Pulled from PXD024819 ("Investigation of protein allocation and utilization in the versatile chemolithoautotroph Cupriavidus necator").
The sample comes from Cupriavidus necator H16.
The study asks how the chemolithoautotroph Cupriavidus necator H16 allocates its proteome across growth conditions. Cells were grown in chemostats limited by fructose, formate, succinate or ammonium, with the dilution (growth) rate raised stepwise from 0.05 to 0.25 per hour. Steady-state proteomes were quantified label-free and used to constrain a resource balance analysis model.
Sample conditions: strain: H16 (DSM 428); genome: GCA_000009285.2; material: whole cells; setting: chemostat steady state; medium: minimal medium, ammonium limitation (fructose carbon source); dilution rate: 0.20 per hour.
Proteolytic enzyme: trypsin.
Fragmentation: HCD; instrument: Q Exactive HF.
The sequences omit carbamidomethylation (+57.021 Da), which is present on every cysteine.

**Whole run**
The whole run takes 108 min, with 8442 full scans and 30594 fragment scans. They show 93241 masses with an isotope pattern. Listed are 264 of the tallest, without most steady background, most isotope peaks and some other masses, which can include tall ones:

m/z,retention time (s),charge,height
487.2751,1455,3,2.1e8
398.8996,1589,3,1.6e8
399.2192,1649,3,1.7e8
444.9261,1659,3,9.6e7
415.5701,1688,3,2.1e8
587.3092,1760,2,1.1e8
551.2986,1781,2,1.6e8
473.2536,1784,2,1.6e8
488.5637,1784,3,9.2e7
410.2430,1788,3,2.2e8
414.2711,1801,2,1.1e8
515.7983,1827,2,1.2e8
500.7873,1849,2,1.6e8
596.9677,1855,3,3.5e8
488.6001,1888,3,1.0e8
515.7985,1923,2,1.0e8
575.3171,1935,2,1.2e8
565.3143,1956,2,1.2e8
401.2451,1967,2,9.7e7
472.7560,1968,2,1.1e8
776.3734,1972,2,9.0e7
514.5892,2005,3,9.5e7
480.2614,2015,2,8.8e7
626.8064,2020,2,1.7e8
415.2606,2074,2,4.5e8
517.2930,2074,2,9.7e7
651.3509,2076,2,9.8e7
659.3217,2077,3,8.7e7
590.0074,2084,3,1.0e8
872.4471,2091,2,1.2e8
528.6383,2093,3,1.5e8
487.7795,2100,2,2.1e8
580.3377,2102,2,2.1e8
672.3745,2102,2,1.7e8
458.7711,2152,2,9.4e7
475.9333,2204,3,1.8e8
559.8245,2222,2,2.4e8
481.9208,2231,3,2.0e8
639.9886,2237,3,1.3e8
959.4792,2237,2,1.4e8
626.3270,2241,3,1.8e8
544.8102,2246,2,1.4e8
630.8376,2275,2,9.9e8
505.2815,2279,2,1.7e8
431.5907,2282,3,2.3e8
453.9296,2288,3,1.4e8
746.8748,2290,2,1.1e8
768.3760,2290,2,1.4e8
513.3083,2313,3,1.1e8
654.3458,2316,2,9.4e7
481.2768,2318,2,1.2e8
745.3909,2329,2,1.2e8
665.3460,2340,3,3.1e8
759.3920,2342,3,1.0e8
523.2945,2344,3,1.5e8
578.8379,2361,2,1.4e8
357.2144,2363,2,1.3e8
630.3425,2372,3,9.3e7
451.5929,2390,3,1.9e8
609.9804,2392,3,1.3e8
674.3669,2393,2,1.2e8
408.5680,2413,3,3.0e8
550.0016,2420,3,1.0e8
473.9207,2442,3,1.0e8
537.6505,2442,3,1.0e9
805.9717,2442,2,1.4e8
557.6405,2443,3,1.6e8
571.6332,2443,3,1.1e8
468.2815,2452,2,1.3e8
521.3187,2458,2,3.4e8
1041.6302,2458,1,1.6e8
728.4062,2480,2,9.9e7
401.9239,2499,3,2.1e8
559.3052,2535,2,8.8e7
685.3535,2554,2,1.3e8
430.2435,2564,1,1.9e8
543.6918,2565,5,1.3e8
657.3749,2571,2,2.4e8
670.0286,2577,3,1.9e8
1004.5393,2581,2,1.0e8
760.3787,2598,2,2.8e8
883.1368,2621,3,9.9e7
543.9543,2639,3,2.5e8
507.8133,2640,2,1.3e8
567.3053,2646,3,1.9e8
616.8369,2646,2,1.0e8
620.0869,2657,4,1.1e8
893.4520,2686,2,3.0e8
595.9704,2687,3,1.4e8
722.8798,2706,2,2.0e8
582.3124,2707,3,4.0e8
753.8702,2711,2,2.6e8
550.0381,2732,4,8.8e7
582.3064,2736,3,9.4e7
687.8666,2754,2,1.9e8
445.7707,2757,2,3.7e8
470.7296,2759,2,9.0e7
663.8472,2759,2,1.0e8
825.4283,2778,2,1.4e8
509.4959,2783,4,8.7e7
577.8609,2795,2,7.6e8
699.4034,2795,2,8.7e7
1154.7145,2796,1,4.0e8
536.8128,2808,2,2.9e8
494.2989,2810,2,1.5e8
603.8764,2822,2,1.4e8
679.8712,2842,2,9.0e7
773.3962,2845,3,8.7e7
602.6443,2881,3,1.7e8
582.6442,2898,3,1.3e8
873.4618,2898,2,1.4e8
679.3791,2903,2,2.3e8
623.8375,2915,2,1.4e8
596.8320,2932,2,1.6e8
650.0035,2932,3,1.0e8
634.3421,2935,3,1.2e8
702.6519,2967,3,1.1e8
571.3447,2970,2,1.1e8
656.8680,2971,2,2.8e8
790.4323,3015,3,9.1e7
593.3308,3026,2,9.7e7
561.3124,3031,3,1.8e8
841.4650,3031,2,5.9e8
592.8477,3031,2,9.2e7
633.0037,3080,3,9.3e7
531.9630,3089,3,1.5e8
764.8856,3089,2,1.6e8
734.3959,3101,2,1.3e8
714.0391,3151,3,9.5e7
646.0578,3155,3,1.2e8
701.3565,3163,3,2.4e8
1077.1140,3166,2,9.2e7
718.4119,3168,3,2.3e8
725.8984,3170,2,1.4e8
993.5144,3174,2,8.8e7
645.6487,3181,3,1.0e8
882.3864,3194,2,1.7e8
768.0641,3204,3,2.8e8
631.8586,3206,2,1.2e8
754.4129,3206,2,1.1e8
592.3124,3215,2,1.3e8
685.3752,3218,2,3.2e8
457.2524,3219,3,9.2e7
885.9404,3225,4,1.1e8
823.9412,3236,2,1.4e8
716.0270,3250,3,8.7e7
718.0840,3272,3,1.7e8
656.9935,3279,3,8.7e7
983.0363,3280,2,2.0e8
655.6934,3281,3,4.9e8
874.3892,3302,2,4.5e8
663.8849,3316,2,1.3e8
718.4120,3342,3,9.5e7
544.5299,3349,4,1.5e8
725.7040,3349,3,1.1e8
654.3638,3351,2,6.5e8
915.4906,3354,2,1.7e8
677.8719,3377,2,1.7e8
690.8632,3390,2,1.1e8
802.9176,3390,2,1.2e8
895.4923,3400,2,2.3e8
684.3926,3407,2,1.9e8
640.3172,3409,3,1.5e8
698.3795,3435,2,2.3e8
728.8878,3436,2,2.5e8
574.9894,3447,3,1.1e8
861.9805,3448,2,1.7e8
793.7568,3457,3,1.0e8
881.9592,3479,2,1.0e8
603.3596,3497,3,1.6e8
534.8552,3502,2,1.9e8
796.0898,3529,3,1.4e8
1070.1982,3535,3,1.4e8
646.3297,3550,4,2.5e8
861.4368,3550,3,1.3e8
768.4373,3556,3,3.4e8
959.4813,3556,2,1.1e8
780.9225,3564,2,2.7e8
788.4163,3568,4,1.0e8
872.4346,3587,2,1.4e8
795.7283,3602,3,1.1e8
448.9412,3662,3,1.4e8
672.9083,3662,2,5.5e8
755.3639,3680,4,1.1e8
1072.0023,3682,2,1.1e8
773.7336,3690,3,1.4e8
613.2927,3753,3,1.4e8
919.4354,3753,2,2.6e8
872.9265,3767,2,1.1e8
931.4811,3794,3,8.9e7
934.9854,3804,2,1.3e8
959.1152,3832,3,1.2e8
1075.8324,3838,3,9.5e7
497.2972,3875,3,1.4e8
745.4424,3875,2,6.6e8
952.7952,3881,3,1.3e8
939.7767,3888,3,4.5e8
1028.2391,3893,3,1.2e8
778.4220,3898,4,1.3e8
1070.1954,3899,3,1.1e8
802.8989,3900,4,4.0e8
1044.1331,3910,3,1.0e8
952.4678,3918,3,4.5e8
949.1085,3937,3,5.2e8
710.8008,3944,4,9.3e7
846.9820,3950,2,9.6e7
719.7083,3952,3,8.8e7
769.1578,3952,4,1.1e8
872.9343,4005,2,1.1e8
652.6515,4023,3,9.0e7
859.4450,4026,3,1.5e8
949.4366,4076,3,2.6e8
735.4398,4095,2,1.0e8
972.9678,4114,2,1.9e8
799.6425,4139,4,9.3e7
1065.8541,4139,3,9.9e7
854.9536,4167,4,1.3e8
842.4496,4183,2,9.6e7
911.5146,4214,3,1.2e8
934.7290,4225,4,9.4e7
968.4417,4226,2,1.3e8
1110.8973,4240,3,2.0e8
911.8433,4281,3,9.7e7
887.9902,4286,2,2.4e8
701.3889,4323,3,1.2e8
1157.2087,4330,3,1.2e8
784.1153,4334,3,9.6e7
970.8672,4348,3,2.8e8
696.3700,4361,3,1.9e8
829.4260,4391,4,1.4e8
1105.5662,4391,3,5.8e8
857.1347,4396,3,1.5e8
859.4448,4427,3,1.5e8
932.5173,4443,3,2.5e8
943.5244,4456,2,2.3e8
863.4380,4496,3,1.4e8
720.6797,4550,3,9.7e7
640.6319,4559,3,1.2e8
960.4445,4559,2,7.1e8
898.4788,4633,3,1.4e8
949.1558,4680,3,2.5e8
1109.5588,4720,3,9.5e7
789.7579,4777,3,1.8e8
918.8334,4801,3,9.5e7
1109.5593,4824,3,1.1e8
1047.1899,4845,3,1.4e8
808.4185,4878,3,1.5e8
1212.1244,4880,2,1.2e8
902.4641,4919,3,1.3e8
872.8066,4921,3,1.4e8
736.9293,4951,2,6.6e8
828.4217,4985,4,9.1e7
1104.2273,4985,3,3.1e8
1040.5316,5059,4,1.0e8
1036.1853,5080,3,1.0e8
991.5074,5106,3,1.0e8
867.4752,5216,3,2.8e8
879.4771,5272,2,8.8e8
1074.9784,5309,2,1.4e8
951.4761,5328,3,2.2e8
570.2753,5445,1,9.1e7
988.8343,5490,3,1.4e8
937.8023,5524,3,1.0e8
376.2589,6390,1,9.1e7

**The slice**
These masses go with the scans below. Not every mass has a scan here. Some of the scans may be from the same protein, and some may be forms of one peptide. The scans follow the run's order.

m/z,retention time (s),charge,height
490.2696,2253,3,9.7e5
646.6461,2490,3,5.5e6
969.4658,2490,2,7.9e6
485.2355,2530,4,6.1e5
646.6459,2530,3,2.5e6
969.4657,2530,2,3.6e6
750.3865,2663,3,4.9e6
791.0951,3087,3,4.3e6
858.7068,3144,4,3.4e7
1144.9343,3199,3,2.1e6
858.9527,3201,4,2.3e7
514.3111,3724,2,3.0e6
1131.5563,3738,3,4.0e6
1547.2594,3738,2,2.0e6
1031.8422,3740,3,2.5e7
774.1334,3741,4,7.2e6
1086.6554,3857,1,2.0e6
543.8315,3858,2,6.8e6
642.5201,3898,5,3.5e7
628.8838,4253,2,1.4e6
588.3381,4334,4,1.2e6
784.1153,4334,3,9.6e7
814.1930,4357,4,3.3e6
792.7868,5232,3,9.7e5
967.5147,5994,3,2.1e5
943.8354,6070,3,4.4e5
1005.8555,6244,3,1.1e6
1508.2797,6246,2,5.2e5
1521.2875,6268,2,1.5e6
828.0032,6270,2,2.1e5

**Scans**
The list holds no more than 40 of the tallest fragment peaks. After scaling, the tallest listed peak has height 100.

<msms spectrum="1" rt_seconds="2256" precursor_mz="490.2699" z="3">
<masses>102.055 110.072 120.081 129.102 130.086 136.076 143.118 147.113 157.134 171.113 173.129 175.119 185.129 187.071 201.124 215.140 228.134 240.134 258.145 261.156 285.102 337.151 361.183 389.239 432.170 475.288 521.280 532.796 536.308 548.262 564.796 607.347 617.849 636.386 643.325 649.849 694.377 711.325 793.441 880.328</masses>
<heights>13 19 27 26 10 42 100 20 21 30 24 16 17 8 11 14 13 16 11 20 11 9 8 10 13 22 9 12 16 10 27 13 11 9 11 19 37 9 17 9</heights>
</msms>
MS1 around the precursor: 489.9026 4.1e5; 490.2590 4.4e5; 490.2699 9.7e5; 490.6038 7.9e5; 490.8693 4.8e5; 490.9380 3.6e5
Best hit: AVGISGAIQHLAGM[+15.9949]K (0.80); alternatively something else (0.20)
Peaks accounted for:
  110.07 imm(H)
  129.10 y1-H2O+
  130.09 y1-NH3+
  143.12 a2+
  147.11 y1+
  171.11 b2+
  228.13 b3+
  240.13 internal-GIS-H2O
  258.15 internal-GIS
  521.28 y10++
  532.80 y11-CH4SO++
  564.80 y11++
  617.85 y13-CH4SO++
  649.85 y13++

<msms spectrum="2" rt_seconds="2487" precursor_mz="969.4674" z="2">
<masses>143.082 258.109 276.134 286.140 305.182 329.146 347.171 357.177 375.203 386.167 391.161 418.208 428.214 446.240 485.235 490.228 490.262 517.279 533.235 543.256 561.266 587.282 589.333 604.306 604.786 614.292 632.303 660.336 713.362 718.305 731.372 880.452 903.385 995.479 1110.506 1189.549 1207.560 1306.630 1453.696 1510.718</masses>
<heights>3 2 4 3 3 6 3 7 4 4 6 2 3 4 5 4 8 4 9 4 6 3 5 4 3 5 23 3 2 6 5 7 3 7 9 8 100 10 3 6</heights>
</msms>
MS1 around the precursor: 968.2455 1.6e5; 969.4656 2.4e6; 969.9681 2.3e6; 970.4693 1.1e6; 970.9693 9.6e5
Best hit: AAVDAGFVPN[+0.9840]DYQVGQTGK (0.99)
Peaks accounted for:
  143.08 b2+
  276.13 internal-AGF
  286.14 internal-AVD
  305.18 y3+
  357.18 b4+
  375.20 internal-AGFV
  391.16 internal-DAGF
  428.21 b5+
  485.24 b6+
  490.26 y5+
  589.33 y6+
  604.31 a7+
  614.29 b7-H2O+
  632.30 b7+
  713.36 b8-H2O+
  718.31 internal-PN[+0.9840]DYQV
  731.37 b8+
  880.45 y8+
  995.48 y9+
  1110.51 y10+
  1189.55 y11-H2O+
  1207.56 y11+
  1306.63 y12+
  1453.70 y13+
  1510.72 y14+

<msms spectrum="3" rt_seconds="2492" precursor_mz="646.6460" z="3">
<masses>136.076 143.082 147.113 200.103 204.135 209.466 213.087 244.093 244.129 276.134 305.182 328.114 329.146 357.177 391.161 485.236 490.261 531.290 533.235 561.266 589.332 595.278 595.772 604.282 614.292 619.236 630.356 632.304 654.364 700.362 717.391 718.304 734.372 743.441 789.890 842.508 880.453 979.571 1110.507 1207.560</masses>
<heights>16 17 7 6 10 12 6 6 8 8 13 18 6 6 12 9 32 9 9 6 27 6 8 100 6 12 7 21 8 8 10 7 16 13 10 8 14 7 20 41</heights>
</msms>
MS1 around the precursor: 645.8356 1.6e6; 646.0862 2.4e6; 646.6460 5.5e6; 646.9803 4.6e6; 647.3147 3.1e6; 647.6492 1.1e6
Same neutral mass as scan 2, in a different charge state and at about the same time. Shared peaks include that scan's b6+, b7+, y3+, y5+, y6+, y8+, y10+ and y11+.
Best hit: AAVDAGFVPN[+0.9840]DYQVGQTGK (0.98)
Peaks accounted for:
  136.08 imm(Y)
  143.08 b2+
  147.11 y1+
  204.14 y2+
  213.09 internal-PN[+0.9840]
  244.09 internal-DAG
  276.13 internal-AGF
  305.18 y3+
  328.11 internal-PN[+0.9840]D
  357.18 b4+
  391.16 internal-DAGF
  485.24 b6+
  490.26 y5+
  589.33 y6+
  595.28 y11-H2O++
  595.77 y11-NH3++
  604.28 y11++
  614.29 b7-H2O+
  619.24 internal-PN[+0.9840]DYQ
  632.30 b7+
  700.36 y7-NH3+
  717.39 y7+
  718.30 internal-PN[+0.9840]DYQV
  880.45 y8+
  1110.51 y10+
  1207.56 y11+

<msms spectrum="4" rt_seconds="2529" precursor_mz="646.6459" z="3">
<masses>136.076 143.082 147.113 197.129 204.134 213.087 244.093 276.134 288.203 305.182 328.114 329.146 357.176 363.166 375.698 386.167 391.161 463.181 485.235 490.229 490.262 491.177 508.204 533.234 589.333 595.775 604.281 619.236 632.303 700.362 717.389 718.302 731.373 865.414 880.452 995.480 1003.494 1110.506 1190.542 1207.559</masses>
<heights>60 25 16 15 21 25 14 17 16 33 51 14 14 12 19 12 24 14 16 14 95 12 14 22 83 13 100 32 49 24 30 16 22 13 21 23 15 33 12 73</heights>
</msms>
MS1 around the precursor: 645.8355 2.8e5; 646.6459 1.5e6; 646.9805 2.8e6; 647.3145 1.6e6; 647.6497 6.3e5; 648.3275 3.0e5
The same precursor as scan 3. Recurring here: that scan's y3+, y5+, y6+, y7+, y8+, y10+, y11+ and y11++.
Best hit: AAVDAGFVPN[+0.9840]DYQVGQTGK (0.98)
Peaks accounted for:
  136.08 imm(Y)
  143.08 b2+
  147.11 y1+
  197.13 internal-VP
  204.13 y2+
  213.09 internal-PN[+0.9840]
  244.09 internal-DAG
  276.13 internal-AGF
  305.18 y3+
  328.11 internal-PN[+0.9840]D
  357.18 b4+
  391.16 internal-DAGF
  485.24 b6+
  490.26 y5+
  491.18 internal-PN[+0.9840]DY
  589.33 y6+
  595.78 y11-NH3++
  604.28 y11++
  619.24 internal-PN[+0.9840]DYQ
  632.30 b7+
  700.36 y7-NH3+
  717.39 y7+
  718.30 internal-PN[+0.9840]DYQV
  731.37 b8+
  880.45 y8+
  995.48 y9+
  1110.51 y10+
  1190.54 y11-NH3+
  1207.56 y11+

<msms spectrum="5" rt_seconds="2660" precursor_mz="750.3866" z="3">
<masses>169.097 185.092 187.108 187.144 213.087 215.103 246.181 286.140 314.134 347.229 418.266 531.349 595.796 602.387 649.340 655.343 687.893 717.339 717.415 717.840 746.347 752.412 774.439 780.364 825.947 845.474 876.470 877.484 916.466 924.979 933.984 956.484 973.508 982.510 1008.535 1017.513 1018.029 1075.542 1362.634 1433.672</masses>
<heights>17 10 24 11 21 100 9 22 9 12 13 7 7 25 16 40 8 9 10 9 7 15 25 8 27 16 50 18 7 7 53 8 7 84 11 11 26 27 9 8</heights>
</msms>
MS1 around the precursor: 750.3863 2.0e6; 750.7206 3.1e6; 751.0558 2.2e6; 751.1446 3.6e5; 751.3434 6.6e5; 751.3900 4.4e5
Best hit: VDAPDTFERPIYAGN[+0.9840]AIATVK (0.99)
Peaks accounted for:
  169.10 internal-AP
  185.09 internal-PD-CO
  187.11 a2+
  213.09 internal-PD
  215.10 b2+
  246.18 y2+
  286.14 b3+
  314.13 internal-PDT
  347.23 y3+
  418.27 y4+
  531.35 y5+
  602.39 y6+
  655.34 y18+++
  687.89 y13++
  717.42 y7+
  746.35 internal-PDTFER
  752.41 y14++
  774.44 y8+
  825.95 y15++
  845.47 y9+
  876.47 y16++
  924.98 y17-H2O++
  933.98 y17++
  973.51 y18-H2O++
  982.51 y18++
  1008.54 y10+
  1018.03 y19++
  1075.54 y20++

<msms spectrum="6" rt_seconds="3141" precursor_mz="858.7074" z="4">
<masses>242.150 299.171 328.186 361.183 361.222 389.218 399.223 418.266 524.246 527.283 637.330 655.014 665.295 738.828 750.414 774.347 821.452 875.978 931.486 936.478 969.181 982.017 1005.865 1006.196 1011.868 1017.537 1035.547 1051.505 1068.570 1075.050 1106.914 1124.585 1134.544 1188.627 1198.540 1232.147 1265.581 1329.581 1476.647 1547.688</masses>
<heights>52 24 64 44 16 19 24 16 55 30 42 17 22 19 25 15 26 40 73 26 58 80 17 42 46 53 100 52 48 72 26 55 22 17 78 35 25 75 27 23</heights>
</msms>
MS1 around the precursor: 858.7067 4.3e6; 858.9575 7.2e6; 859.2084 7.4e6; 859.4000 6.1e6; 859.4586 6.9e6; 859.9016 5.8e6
Best hit: LDVAQISEISKVDAPDTFERPIYAGNAIATVK (0.90)
Peaks accounted for:
  299.17 internal-VAQ
  328.19 b3+
  399.22 b4+
  418.27 y4+
  527.28 b5+
  655.01 y18+++
  875.98 y16++
  931.49 y26+++
  969.18 y27+++
  982.02 y18++
  1011.87 y28+++
  1017.54 y19++
  1035.55 y29+++
  1068.57 y30+++
  1075.05 y20++
  1106.91 y31+++
  1124.59 y21++
  1188.63 y22++
  1232.15 y23++
Likely also present: AVAFMM[+15.9949]DDALLYGER (2+), giving b3+ 242.15, y3+ 361.18, b4+ 389.22, y4+ 524.25, y5+ 637.33, y6+ 750.41, y7+ 821.45, y8+ 936.48, y9+ 1051.51, y10+ 1198.54, y11+ 1329.58, y12+ 1476.65, y13+ 1547.69

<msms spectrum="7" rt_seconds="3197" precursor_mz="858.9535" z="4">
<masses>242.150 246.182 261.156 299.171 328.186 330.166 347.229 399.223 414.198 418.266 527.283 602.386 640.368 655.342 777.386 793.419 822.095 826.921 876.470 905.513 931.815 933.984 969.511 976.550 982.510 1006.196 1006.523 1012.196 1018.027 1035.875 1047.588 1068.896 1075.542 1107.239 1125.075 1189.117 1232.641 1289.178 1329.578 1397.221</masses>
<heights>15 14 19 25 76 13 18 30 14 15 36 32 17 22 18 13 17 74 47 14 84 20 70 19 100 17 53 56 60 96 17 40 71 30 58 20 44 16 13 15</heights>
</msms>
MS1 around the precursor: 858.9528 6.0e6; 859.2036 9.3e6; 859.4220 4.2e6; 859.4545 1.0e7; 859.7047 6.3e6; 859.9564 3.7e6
Compared with scan 6, the neutral mass is about 0.98 Da heavier. Shared peaks include that scan's b3+, b4+, b5+ and y4+. Moved by the same mass, divided by the ion's charge: scan 6's y16++ to 876.47, y18++ to 982.51, y18+++ to 655.34, y19++ to 1018.03, y20++ to 1075.54.
Best hit: LDVAQISEISKVDAPDTFERPIYAGN[+0.9840]AIATVK (0.90)
Peaks accounted for:
  242.15 internal-QI
  246.18 y2+
  299.17 internal-VAQ
  328.19 b3+
  330.17 internal-ISE
  347.23 y3+
  399.22 b4+
  414.20 internal-DVAQ
  418.27 y4+
  527.28 b5+
  602.39 y6+
  640.37 b6+
  655.34 y18+++
  822.10 y23+++
  876.47 y16++
  931.82 y26+++
  933.98 y17++
  982.51 y18++
  1012.20 y28+++
  1018.03 y19++
  1035.88 y29+++
  1068.90 y30+++
  1075.54 y20++
  1107.24 y31+++
  1125.08 y21++
  1189.12 y22++
  1232.64 y23++
  1289.18 y24++
  1397.22 y26++

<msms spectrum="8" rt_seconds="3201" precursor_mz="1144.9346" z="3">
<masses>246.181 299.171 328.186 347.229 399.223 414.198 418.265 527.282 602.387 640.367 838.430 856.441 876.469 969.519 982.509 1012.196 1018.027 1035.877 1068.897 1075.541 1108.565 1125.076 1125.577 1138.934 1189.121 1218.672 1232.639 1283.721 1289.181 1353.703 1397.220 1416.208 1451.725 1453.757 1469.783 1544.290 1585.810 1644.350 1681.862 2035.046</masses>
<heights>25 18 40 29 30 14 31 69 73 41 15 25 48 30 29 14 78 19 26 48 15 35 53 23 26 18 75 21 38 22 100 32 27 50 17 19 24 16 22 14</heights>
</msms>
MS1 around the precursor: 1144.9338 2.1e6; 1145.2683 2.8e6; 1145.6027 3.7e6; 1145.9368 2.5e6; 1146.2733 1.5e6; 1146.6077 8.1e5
The same neutral mass as scan 7, at another charge and at about the same time. Shared peaks include that scan's y20++, y21++, y22++, y23++, y24++, y26++, y29+++ and y30+++.
Best hit: LDVAQISEISKVDAPDTFERPIYAGN[+0.9840]AIATVK (0.95)
Peaks accounted for:
  246.18 y2+
  299.17 internal-VAQ
  328.19 b3+
  347.23 y3+
  399.22 b4+
  414.20 internal-DVAQ
  418.27 y4+
  527.28 b5+
  602.39 y6+
  640.37 b6+
  838.43 b8-H2O+
  856.44 b8+
  876.47 y16++
  969.52 b9+
  982.51 y18++
  1018.03 y19++
  1035.88 y29+++
  1068.90 y30+++
  1075.54 y20++
  1125.08 y21++
  1125.58 y21++ isotope
  1138.93 precursor-H2O+++
  1189.12 y22++
  1218.67 y12+
  1232.64 y23++
  1283.72 b12+
  1289.18 y24++
  1353.70 y25++
  1397.22 y26++
  1416.21 b26++
  1451.73 b27++
  1453.76 y27++
  1469.78 b14+
  1544.29 y29-H2O++
  1585.81 b30-NH3++
  1681.86 b16+
  2035.05 y19+

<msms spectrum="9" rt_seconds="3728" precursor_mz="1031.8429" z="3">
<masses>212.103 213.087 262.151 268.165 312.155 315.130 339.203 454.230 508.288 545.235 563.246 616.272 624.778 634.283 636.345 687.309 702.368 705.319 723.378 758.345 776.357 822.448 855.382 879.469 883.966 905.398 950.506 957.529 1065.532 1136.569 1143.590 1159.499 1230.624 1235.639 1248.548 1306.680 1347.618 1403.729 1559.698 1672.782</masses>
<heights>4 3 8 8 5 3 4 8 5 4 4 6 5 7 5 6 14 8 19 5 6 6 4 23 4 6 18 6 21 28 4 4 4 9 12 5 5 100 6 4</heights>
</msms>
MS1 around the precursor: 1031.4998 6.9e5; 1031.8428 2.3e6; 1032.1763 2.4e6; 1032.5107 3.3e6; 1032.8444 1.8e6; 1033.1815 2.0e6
Best hit: GTAFDAAAAEGGSAAVETLPAVADAGVSQFVSR (0.99)
Peaks accounted for:
  212.10 b3-H2O+
  262.15 y2+
  268.17 internal-PAV
  315.13 internal-AEGG
  339.20 internal-PAVA
  454.23 internal-PAVAD
  508.29 y4+
  545.24 b6-H2O+
  563.25 b6+
  616.27 b7-H2O+
  634.28 b7+
  636.35 y5+
  687.31 b8-H2O+
  702.37 y14++
  705.32 b8+
  723.38 y6+
  758.35 b9-H2O+
  776.36 b9+
  822.45 y7+
  879.47 y8+
  905.40 b10+
  950.51 y9+
  1065.53 y10+
  1136.57 y11+
  1159.50 b14-H2O+
  1230.62 y26++
  1235.64 y12+
  1248.55 b15+
  1306.68 y13+
  1347.62 b16+
  1403.73 y14+
  1559.70 b18-H2O+
  1672.78 b19-H2O+

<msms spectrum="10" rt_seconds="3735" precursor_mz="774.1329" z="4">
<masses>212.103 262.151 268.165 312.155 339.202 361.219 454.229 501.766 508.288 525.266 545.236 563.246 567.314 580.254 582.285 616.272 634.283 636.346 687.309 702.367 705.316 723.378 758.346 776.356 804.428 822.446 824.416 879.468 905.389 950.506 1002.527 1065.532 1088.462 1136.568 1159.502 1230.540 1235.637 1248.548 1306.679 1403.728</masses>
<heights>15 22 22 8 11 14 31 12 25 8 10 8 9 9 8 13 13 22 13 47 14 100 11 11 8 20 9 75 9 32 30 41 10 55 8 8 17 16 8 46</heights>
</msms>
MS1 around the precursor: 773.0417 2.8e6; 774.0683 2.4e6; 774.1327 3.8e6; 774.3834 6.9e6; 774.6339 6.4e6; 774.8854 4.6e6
The same neutral mass as scan 9, in a different charge state and at about the same time. The peaks in common include scan 9's y8+, y9+, y10+, y11+, y12+, y13+, y14+ and y14++.
Best hit: GTAFDAAAAEGGSAAVETLPAVADAGVSQFVSR (0.99)
Peaks accounted for:
  212.10 b3-H2O+
  262.15 y2+
  268.17 internal-PAV
  339.20 internal-PAVA
  361.22 y3+
  454.23 internal-PAVAD
  508.29 y4+
  525.27 internal-PAVADA
  545.24 b6-H2O+
  563.25 b6+
  616.27 b7-H2O+
  634.28 b7+
  636.35 y5+
  687.31 b8-H2O+
  702.37 y14++
  705.32 b8+
  723.38 y6+
  758.35 b9-H2O+
  776.36 b9+
  804.43 y7-H2O+
  822.45 y7+
  879.47 y8+
  950.51 y9+
  1065.53 y10+
  1088.46 b13-H2O+
  1136.57 y11+
  1159.50 b14-H2O+
  1230.54 b15-H2O+
  1235.64 y12+
  1248.55 b15+
  1306.68 y13+
  1403.73 y14+

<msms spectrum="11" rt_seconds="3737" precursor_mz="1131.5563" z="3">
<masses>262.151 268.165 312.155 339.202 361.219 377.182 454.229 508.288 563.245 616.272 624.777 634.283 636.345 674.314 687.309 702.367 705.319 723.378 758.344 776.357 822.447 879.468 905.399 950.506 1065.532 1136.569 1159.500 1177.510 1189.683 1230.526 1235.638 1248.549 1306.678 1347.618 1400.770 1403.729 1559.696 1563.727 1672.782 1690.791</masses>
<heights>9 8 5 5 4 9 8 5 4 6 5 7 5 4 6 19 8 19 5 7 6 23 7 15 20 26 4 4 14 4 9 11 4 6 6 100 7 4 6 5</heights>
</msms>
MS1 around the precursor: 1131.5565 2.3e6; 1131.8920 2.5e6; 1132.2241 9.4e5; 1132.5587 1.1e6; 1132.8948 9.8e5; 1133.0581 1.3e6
Relative to scan 9, this peptide measures about 299.14 Da heavier. Shared peaks include that scan's b6+, b7+, b8+, b9+, b10+, b15+ and b16+.
Best hit: GTAFDAAAAEGGSAAVETLPAVADAGVSQFVSREVA (0.90)
Peaks accounted for:
  268.17 internal-PAV
  339.20 internal-PAVA
  377.18 b4+
  454.23 internal-PAVAD
  563.25 b6+
  616.27 b7-H2O+
  634.28 b7+
  687.31 b8-H2O+
  705.32 b8+
  758.34 b9-H2O+
  776.36 b9+
  905.40 b10+
  1159.50 b14-H2O+
  1177.51 b14+
  1235.64 y26-H2O++
  1248.55 b15+
  1347.62 b16+
  1559.70 b18-H2O+
  1672.78 b19-H2O+
  1690.79 b19+

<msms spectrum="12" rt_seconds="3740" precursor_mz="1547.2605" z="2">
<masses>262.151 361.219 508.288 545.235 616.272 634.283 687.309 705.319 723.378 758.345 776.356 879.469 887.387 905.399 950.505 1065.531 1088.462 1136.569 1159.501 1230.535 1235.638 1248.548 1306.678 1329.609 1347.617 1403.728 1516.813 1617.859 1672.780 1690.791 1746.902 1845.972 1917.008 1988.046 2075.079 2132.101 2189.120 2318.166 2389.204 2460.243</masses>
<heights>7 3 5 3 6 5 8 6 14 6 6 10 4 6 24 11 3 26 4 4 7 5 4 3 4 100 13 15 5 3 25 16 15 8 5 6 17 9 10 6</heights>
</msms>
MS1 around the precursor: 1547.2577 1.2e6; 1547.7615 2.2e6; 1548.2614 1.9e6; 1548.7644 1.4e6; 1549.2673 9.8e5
The same neutral mass as scan 9, in a different charge state and at about the same time. The peaks in common include scan 9's y6+, y8+, y9+, y10+, y11+, y12+, y13+ and y14+.
Best hit: GTAFDAAAAEGGSAAVETLPAVADAGVSQFVSR (0.99)
Peaks accounted for:
  262.15 y2+
  361.22 y3+
  508.29 y4+
  545.24 b6-H2O+
  616.27 b7-H2O+
  634.28 b7+
  687.31 b8-H2O+
  705.32 b8+
  723.38 y6+
  758.35 b9-H2O+
  776.36 b9+
  879.47 y8+
  887.39 b10-H2O+
  905.40 b10+
  950.51 y9+
  1065.53 y10+
  1088.46 b13-H2O+
  1136.57 y11+
  1159.50 b14-H2O+
  1230.54 b15-H2O+
  1235.64 y12+
  1248.55 b15+
  1306.68 y13+
  1329.61 b16-H2O+
  1347.62 b16+
  1403.73 y14+
  1516.81 y15+
  1617.86 y16+
  1672.78 b19-H2O+
  1690.79 b19+
  1746.90 y17+
  1845.97 y18+
  1917.01 y19+
  1988.05 y20+
  2075.08 y21+
  2132.10 y22+
  2189.12 y23+
  2318.17 y24+
  2389.20 y25+
  2460.24 y26+

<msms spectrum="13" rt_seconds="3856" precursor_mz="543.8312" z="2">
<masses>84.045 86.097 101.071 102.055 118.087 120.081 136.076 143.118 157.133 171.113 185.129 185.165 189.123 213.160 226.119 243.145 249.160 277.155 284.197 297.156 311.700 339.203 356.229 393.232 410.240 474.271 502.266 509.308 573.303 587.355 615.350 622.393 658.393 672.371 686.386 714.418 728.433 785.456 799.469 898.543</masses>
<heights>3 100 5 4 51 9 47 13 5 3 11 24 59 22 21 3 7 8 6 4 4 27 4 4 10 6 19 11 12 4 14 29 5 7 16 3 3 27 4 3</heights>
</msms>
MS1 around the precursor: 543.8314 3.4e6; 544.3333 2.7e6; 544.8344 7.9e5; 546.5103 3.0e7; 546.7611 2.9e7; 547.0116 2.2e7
Best hit: IVAPQLYIAV (0.99)
Peaks accounted for:
  84.05 imm(Q-NH3)
  86.10 imm(L/I)
  101.07 imm(Q)
  118.09 y1+
  136.08 imm(Y)
  157.13 internal-IA-CO
  171.11 y2-H2O+
  185.13 internal-IA
  185.17 a2+
  189.12 y2+
  213.16 b2+
  226.12 internal-PQ
  249.16 internal-LY-CO
  277.16 internal-LY
  284.20 b3+
  297.16 internal-APQ
  339.20 internal-PQL
  410.24 internal-APQL
  502.27 internal-PQLY
  509.31 b5+
  615.35 internal-PQLYI
  622.39 b6+
  686.39 internal-PQLYIA
  785.46 b7+
  898.54 b8+

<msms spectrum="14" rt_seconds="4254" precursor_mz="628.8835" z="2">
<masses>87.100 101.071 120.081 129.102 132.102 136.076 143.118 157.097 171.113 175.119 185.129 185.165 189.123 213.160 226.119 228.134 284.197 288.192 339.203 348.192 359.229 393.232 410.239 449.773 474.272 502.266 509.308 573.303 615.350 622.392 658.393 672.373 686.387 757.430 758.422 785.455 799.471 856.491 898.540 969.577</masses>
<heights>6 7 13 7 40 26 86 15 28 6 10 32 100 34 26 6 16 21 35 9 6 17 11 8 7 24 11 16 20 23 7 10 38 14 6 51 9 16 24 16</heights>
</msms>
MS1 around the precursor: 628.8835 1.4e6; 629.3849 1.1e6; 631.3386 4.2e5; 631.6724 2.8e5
Compared with scan 13, the neutral mass is about 170.10 Da heavier. Recurring here: scan 13's b2+, b3+, b5+, b6+, b7+ and b8+. Moved by the same mass: that scan's y1+ to 288.19 (y3+ here), y2+ to 359.23 (y4+ here).
Best hit: IVAPQLYIAVGI (0.99)
Peaks accounted for:
  101.07 imm(Q)
  129.10 internal-VG-CO
  132.10 y1+
  136.08 imm(Y)
  157.10 internal-VG
  171.11 y2-H2O+
  185.13 internal-IA
  185.17 a2+
  189.12 y2+
  213.16 b2+
  226.12 internal-PQ
  228.13 internal-AVG
  284.20 b3+
  288.19 y3+
  339.20 internal-PQL
  348.19 internal-YIA
  359.23 y4+
  410.24 internal-APQL
  502.27 internal-PQLY
  509.31 b5+
  615.35 internal-PQLYI
  622.39 b6+
  686.39 internal-PQLYIA
  785.46 b7+
  898.54 b8+
  969.58 b9+

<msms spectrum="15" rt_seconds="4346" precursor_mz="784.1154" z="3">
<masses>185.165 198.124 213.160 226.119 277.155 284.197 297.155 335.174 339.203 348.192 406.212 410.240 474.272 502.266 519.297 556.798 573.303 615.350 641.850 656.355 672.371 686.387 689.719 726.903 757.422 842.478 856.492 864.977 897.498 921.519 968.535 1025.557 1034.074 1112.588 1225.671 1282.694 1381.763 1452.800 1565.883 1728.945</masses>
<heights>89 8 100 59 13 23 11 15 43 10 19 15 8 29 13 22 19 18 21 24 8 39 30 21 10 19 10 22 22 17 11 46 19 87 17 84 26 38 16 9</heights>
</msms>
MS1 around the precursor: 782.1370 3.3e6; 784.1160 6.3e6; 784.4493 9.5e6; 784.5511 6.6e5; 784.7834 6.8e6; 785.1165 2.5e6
Relative to scan 14, the neutral mass is about 1093.57 Da heavier. Shared peaks include that scan's b2+ and b3+. Shifted by that mass: that scan's y1+ to 1225.67 (y12+ here), y2+ to 1282.69 (y13+ here), y3+ to 1381.76 (y14+ here), y4+ to 1452.80 (y15+ here).
Best hit: IVAPQLYIAVGISGAIQHLAGMK (0.99)
Peaks accounted for:
  185.17 a2+
  198.12 internal-PQ-CO
  213.16 b2+
  226.12 internal-PQ
  277.16 internal-LY
  284.20 b3+
  297.16 internal-APQ
  335.17 y3+
  339.20 internal-PQL
  348.19 internal-YIA
  406.21 y4+
  410.24 internal-APQL
  502.27 y5-NH3+
  519.30 y5+
  556.80 y11++
  615.35 internal-PQLYI
  641.85 y13++
  656.36 y6+
  686.39 internal-PQLYIA
  689.72 y20+++
  726.90 y15++
  864.98 y17++
  897.50 y8+
  921.52 y18++
  968.54 y9+
  1025.56 y10+
  1034.07 y20++
  1112.59 y11+
  1225.67 y12+
  1282.69 y13+
  1381.76 y14+
  1452.80 y15+
  1565.88 y16+
  1728.95 y17+

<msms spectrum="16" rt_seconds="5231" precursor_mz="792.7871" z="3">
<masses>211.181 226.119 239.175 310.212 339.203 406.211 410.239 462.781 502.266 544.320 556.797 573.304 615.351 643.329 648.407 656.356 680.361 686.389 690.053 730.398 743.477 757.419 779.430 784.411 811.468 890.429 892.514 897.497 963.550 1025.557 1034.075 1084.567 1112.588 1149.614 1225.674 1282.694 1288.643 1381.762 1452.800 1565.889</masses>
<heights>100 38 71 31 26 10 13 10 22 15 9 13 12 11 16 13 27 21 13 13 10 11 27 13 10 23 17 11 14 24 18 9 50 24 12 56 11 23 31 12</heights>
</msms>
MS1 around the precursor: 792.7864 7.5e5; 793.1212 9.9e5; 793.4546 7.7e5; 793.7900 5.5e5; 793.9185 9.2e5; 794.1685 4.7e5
Against scan 15, the neutral mass is about 26.02 Da heavier. The peaks in common include scan 15's y11+, y11++, y12+, y13+, y14+, y15+, y16+ and y20++. Moved by the same mass: scan 15's b2+ to 239.18, b3+ to 310.21.
Best hit: [+26.0157]-IVAPQLYIAVGISGAIQHLAGMK (0.85); alternatively something else (0.15)
Peaks accounted for:
  211.18 a2+
  226.12 internal-PQ
  239.18 b2+
  310.21 b3+
  339.20 internal-PQL
  406.21 y4+
  410.24 internal-APQL
  502.27 y5-NH3+
  556.80 y11++
  615.35 internal-PQLYI
  648.41 b6+
  656.36 y6+
  686.39 internal-PQLYIA
  784.41 y7+
  811.47 b7+
  897.50 y8+
  1025.56 y10+
  1034.08 y20++
  1112.59 y11+
  1225.67 y12+
  1282.69 y13+
  1381.76 y14+
  1452.80 y15+
  1565.89 y16+

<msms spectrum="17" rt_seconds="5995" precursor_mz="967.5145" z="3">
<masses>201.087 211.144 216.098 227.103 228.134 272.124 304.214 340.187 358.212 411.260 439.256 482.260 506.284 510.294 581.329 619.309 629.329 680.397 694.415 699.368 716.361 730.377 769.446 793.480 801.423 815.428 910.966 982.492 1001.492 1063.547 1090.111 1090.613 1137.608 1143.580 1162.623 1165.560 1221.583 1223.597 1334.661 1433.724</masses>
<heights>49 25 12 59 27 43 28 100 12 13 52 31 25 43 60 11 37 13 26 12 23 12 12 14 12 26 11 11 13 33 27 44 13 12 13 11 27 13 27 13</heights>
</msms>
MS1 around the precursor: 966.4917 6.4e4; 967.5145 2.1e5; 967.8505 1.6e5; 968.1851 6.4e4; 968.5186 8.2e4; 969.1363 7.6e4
Best hit: AEAPIFSVADYGLVGDLNTVVPELVAALG (0.90)
Peaks accounted for:
  201.09 b2+
  272.12 b3+
  340.19 internal-PEL
  358.21 internal-PIF
  439.26 internal-VPEL
  482.26 b5+
  510.29 internal-PELVA
  581.33 internal-PELVAA
  629.33 b6+
  716.36 b7+
  769.45 y8+
  815.43 b8+
  1001.49 b10+
  1221.58 b12+
  1334.66 b13+
  1433.72 b14+

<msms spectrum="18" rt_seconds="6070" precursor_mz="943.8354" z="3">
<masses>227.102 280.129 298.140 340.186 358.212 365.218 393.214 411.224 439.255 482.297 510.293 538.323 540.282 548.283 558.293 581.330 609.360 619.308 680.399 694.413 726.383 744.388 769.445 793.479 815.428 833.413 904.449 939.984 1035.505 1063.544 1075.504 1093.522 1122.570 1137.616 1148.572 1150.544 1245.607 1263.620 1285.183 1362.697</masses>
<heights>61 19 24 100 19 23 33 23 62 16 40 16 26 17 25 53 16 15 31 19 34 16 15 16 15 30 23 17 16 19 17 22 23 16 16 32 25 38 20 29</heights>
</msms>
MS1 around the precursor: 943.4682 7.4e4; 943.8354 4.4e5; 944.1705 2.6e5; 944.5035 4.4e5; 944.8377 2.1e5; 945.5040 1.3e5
Against scan 17, the neutral mass is about 71.04 Da lighter. Shared peaks include scan 17's y8+. Shifted by that mass: scan 17's b5+ to 411.22 (b4+ here), b6+ to 558.29 (b5+ here), b8+ to 744.39 (b7+ here), b12+ to 1150.54 (b11+ here), b13+ to 1263.62 (b12+ here).
Best hit: EAPIFSVADYGLVGDLNTVVPELVAALG (0.90)
Peaks accounted for:
  280.13 b3-H2O+
  298.14 b3+
  340.19 internal-PEL
  358.21 internal-PIF
  393.21 b4-H2O+
  411.22 b4+
  439.26 internal-VPEL
  510.29 internal-PELVA
  540.28 b5-H2O+
  558.29 b5+
  581.33 internal-PELVAA
  726.38 b7-H2O+
  744.39 b7+
  769.45 y8+
  815.43 b8+
  1075.50 b10-H2O+
  1093.52 b10+
  1150.54 b11+
  1245.61 b12-H2O+
  1263.62 b12+
  1362.70 b13+

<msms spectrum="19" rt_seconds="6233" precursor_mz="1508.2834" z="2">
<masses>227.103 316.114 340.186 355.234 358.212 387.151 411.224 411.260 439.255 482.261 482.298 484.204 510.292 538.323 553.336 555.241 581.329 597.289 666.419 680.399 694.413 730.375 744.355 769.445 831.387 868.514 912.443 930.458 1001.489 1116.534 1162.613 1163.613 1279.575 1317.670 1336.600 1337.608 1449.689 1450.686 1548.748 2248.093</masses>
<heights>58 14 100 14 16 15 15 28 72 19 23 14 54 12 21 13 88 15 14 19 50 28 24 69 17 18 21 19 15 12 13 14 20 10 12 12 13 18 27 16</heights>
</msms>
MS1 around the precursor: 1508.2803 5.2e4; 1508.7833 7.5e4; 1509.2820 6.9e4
Compared with scan 17, the neutral mass is about 115.03 Da heavier. The peaks in common include that scan's y8+. Moved by the same mass: scan 17's b2+ to 316.11 (b3+ here), b3+ to 387.15 (b4+ here), b5+ to 597.29 (b6+ here), b6+ to 744.36 (b7+ here), b7+ to 831.39 (b8+ here).
Best hit: DAEAPIFSVADYGLVGDLNTVVPELVAALG (0.99)
Peaks accounted for:
  316.11 b3+
  340.19 internal-PEL
  355.23 internal-LVAA
  358.21 internal-PIF
  387.15 b4+
  411.22 internal-EAPI
  439.26 internal-VPEL
  484.20 b5+
  510.29 internal-PELVA
  581.33 internal-PELVAA
  597.29 b6+
  744.36 b7+
  769.45 y8+
  831.39 b8+
  868.51 y9+
  912.44 b9-H2O+
  930.46 b9+
  1001.49 b10+
  1279.58 b12+
  1336.60 b13+
  1337.61 b13+ isotope
  1449.69 b14+
  1450.69 b14+ isotope
  1548.75 b15+

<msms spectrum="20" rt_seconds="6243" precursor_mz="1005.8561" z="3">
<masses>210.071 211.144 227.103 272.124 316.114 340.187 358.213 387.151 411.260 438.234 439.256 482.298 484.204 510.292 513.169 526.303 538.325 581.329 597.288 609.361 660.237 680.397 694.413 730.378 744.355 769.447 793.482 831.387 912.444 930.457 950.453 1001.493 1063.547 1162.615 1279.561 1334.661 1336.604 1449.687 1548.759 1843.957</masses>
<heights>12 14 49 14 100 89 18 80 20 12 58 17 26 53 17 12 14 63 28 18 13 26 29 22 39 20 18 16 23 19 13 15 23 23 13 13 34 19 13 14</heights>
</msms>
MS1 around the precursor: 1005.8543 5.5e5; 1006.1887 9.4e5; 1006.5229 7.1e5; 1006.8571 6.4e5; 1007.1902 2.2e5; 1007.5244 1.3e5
Same neutral mass as scan 19, at another charge and at about the same time. Recurring here: that scan's b7+, b8+, b9+, b10+, b13+, b14+, b15+ and y8+.
Best hit: DAEAPIFSVADYGLVGDLNTVVPELVAALG (0.90)
Peaks accounted for:
  272.12 internal-AEA
  316.11 b3+
  340.19 internal-PEL
  358.21 internal-PIF
  387.15 b4+
  439.26 internal-VPEL
  484.20 b5+
  510.29 internal-PELVA
  581.33 internal-PELVAA
  597.29 b6+
  744.36 b7+
  769.45 y8+
  831.39 b8+
  912.44 b9-H2O+
  930.46 b9+
  1001.49 b10+
  1336.60 b13+
  1449.69 b14+
  1548.76 b15+

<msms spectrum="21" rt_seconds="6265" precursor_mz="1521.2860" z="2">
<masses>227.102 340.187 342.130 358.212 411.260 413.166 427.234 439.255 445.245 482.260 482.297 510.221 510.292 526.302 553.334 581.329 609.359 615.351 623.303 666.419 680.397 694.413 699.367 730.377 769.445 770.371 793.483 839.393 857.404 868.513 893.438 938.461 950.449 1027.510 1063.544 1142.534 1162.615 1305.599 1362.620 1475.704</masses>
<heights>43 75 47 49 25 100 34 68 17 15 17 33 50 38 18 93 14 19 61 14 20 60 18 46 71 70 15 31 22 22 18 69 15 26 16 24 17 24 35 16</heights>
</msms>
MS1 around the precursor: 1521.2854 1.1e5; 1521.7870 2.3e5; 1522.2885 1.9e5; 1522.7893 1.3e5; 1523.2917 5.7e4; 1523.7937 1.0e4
Best hit: [+26.0157]-DAEAPIFSVADYGLVGDLNTVVPELVAALG (0.40); alternatively something else (0.60)
Peaks accounted for:
  227.10 internal-PE
  340.19 internal-PEL
  342.13 b3+
  358.21 internal-PIF
  413.17 b4+
  439.26 internal-VPEL
  445.25 internal-PIFS
  510.22 b5+
  510.29 internal-PELVA
  581.33 internal-PELVAA
  615.35 internal-PIFSVA
  623.30 b6+
  769.45 y8+
  770.37 b7+
  839.39 b8-H2O+
  857.40 b8+
  868.51 y9+
  938.46 b9-H2O+
  1027.51 b10+
  1142.53 b11+
  1305.60 b12+
  1362.62 b13+
  1475.70 b14+

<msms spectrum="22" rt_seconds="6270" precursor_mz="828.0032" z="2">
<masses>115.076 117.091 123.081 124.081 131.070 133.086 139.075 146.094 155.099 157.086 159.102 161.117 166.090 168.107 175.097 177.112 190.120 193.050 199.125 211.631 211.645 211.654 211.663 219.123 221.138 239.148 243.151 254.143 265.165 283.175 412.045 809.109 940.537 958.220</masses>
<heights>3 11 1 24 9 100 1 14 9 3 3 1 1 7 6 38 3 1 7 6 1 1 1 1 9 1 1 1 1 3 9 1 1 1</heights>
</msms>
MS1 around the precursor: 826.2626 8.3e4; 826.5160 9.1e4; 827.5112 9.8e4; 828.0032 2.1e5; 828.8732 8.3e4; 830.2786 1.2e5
Best hit: not identified

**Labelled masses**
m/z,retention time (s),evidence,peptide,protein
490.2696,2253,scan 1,AVGISGAIQHLAGM[+15.9949]K (uncertain),"fixB, if the peptide is right"
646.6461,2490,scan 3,AAVDAGFVPN[+0.9840]DYQVGQTGK,fixB
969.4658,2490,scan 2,AAVDAGFVPN[+0.9840]DYQVGQTGK,fixB
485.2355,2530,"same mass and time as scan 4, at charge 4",AAVDAGFVPN[+0.9840]DYQVGQTGK,fixB
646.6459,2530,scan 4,AAVDAGFVPN[+0.9840]DYQVGQTGK,fixB
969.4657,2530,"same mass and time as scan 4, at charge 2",AAVDAGFVPN[+0.9840]DYQVGQTGK,fixB
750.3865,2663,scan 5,VDAPDTFERPIYAGN[+0.9840]AIATVK,fixB
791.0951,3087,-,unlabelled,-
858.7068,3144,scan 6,LDVAQISEISKVDAPDTFERPIYAGNAIATVK,fixB
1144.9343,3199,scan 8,LDVAQISEISKVDAPDTFERPIYAGN[+0.9840]AIATVK,fixB
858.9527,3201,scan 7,LDVAQISEISKVDAPDTFERPIYAGN[+0.9840]AIATVK,fixB
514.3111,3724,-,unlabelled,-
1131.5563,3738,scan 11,GTAFDAAAAEGGSAAVETLPAVADAGVSQFVSREVA,fixB
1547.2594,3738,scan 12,GTAFDAAAAEGGSAAVETLPAVADAGVSQFVSR,fixB
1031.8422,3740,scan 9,GTAFDAAAAEGGSAAVETLPAVADAGVSQFVSR,fixB
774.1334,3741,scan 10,GTAFDAAAAEGGSAAVETLPAVADAGVSQFVSR,fixB
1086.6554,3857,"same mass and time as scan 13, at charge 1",IVAPQLYIAV,fixB
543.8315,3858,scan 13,IVAPQLYIAV,fixB
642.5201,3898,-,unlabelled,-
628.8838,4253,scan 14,IVAPQLYIAVGI,fixB
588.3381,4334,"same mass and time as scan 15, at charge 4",IVAPQLYIAVGISGAIQHLAGMK,fixB
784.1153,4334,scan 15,IVAPQLYIAVGISGAIQHLAGMK,fixB
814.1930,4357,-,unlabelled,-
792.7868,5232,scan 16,[+26.0157]-IVAPQLYIAVGISGAIQHLAGMK,fixB
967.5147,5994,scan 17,AEAPIFSVADYGLVGDLNTVVPELVAALG,fixB
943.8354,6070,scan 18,EAPIFSVADYGLVGDLNTVVPELVAALG,fixB
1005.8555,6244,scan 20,DAEAPIFSVADYGLVGDLNTVVPELVAALG,fixB
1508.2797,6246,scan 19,DAEAPIFSVADYGLVGDLNTVVPELVAALG,fixB
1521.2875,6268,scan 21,[+26.0157]-DAEAPIFSVADYGLVGDLNTVVPELVAALG (only a guess),"fixB, if the peptide is right"
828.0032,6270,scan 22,unlabelled,-

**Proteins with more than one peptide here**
- Scans 2, 3, 4, 5, 6, 7, 8, 9, 10, 11, 12, 13, 14, 15, 16, 17, 18, 19 and 20: 11 peptides of Electron transfer flavoprotein subunit alpha (fixB, Q0KDF9). These scans cover residues 106-137, 149-184, 230-271 and 282-311 of its 311 residues. Scans 1 and 21 may belong here too.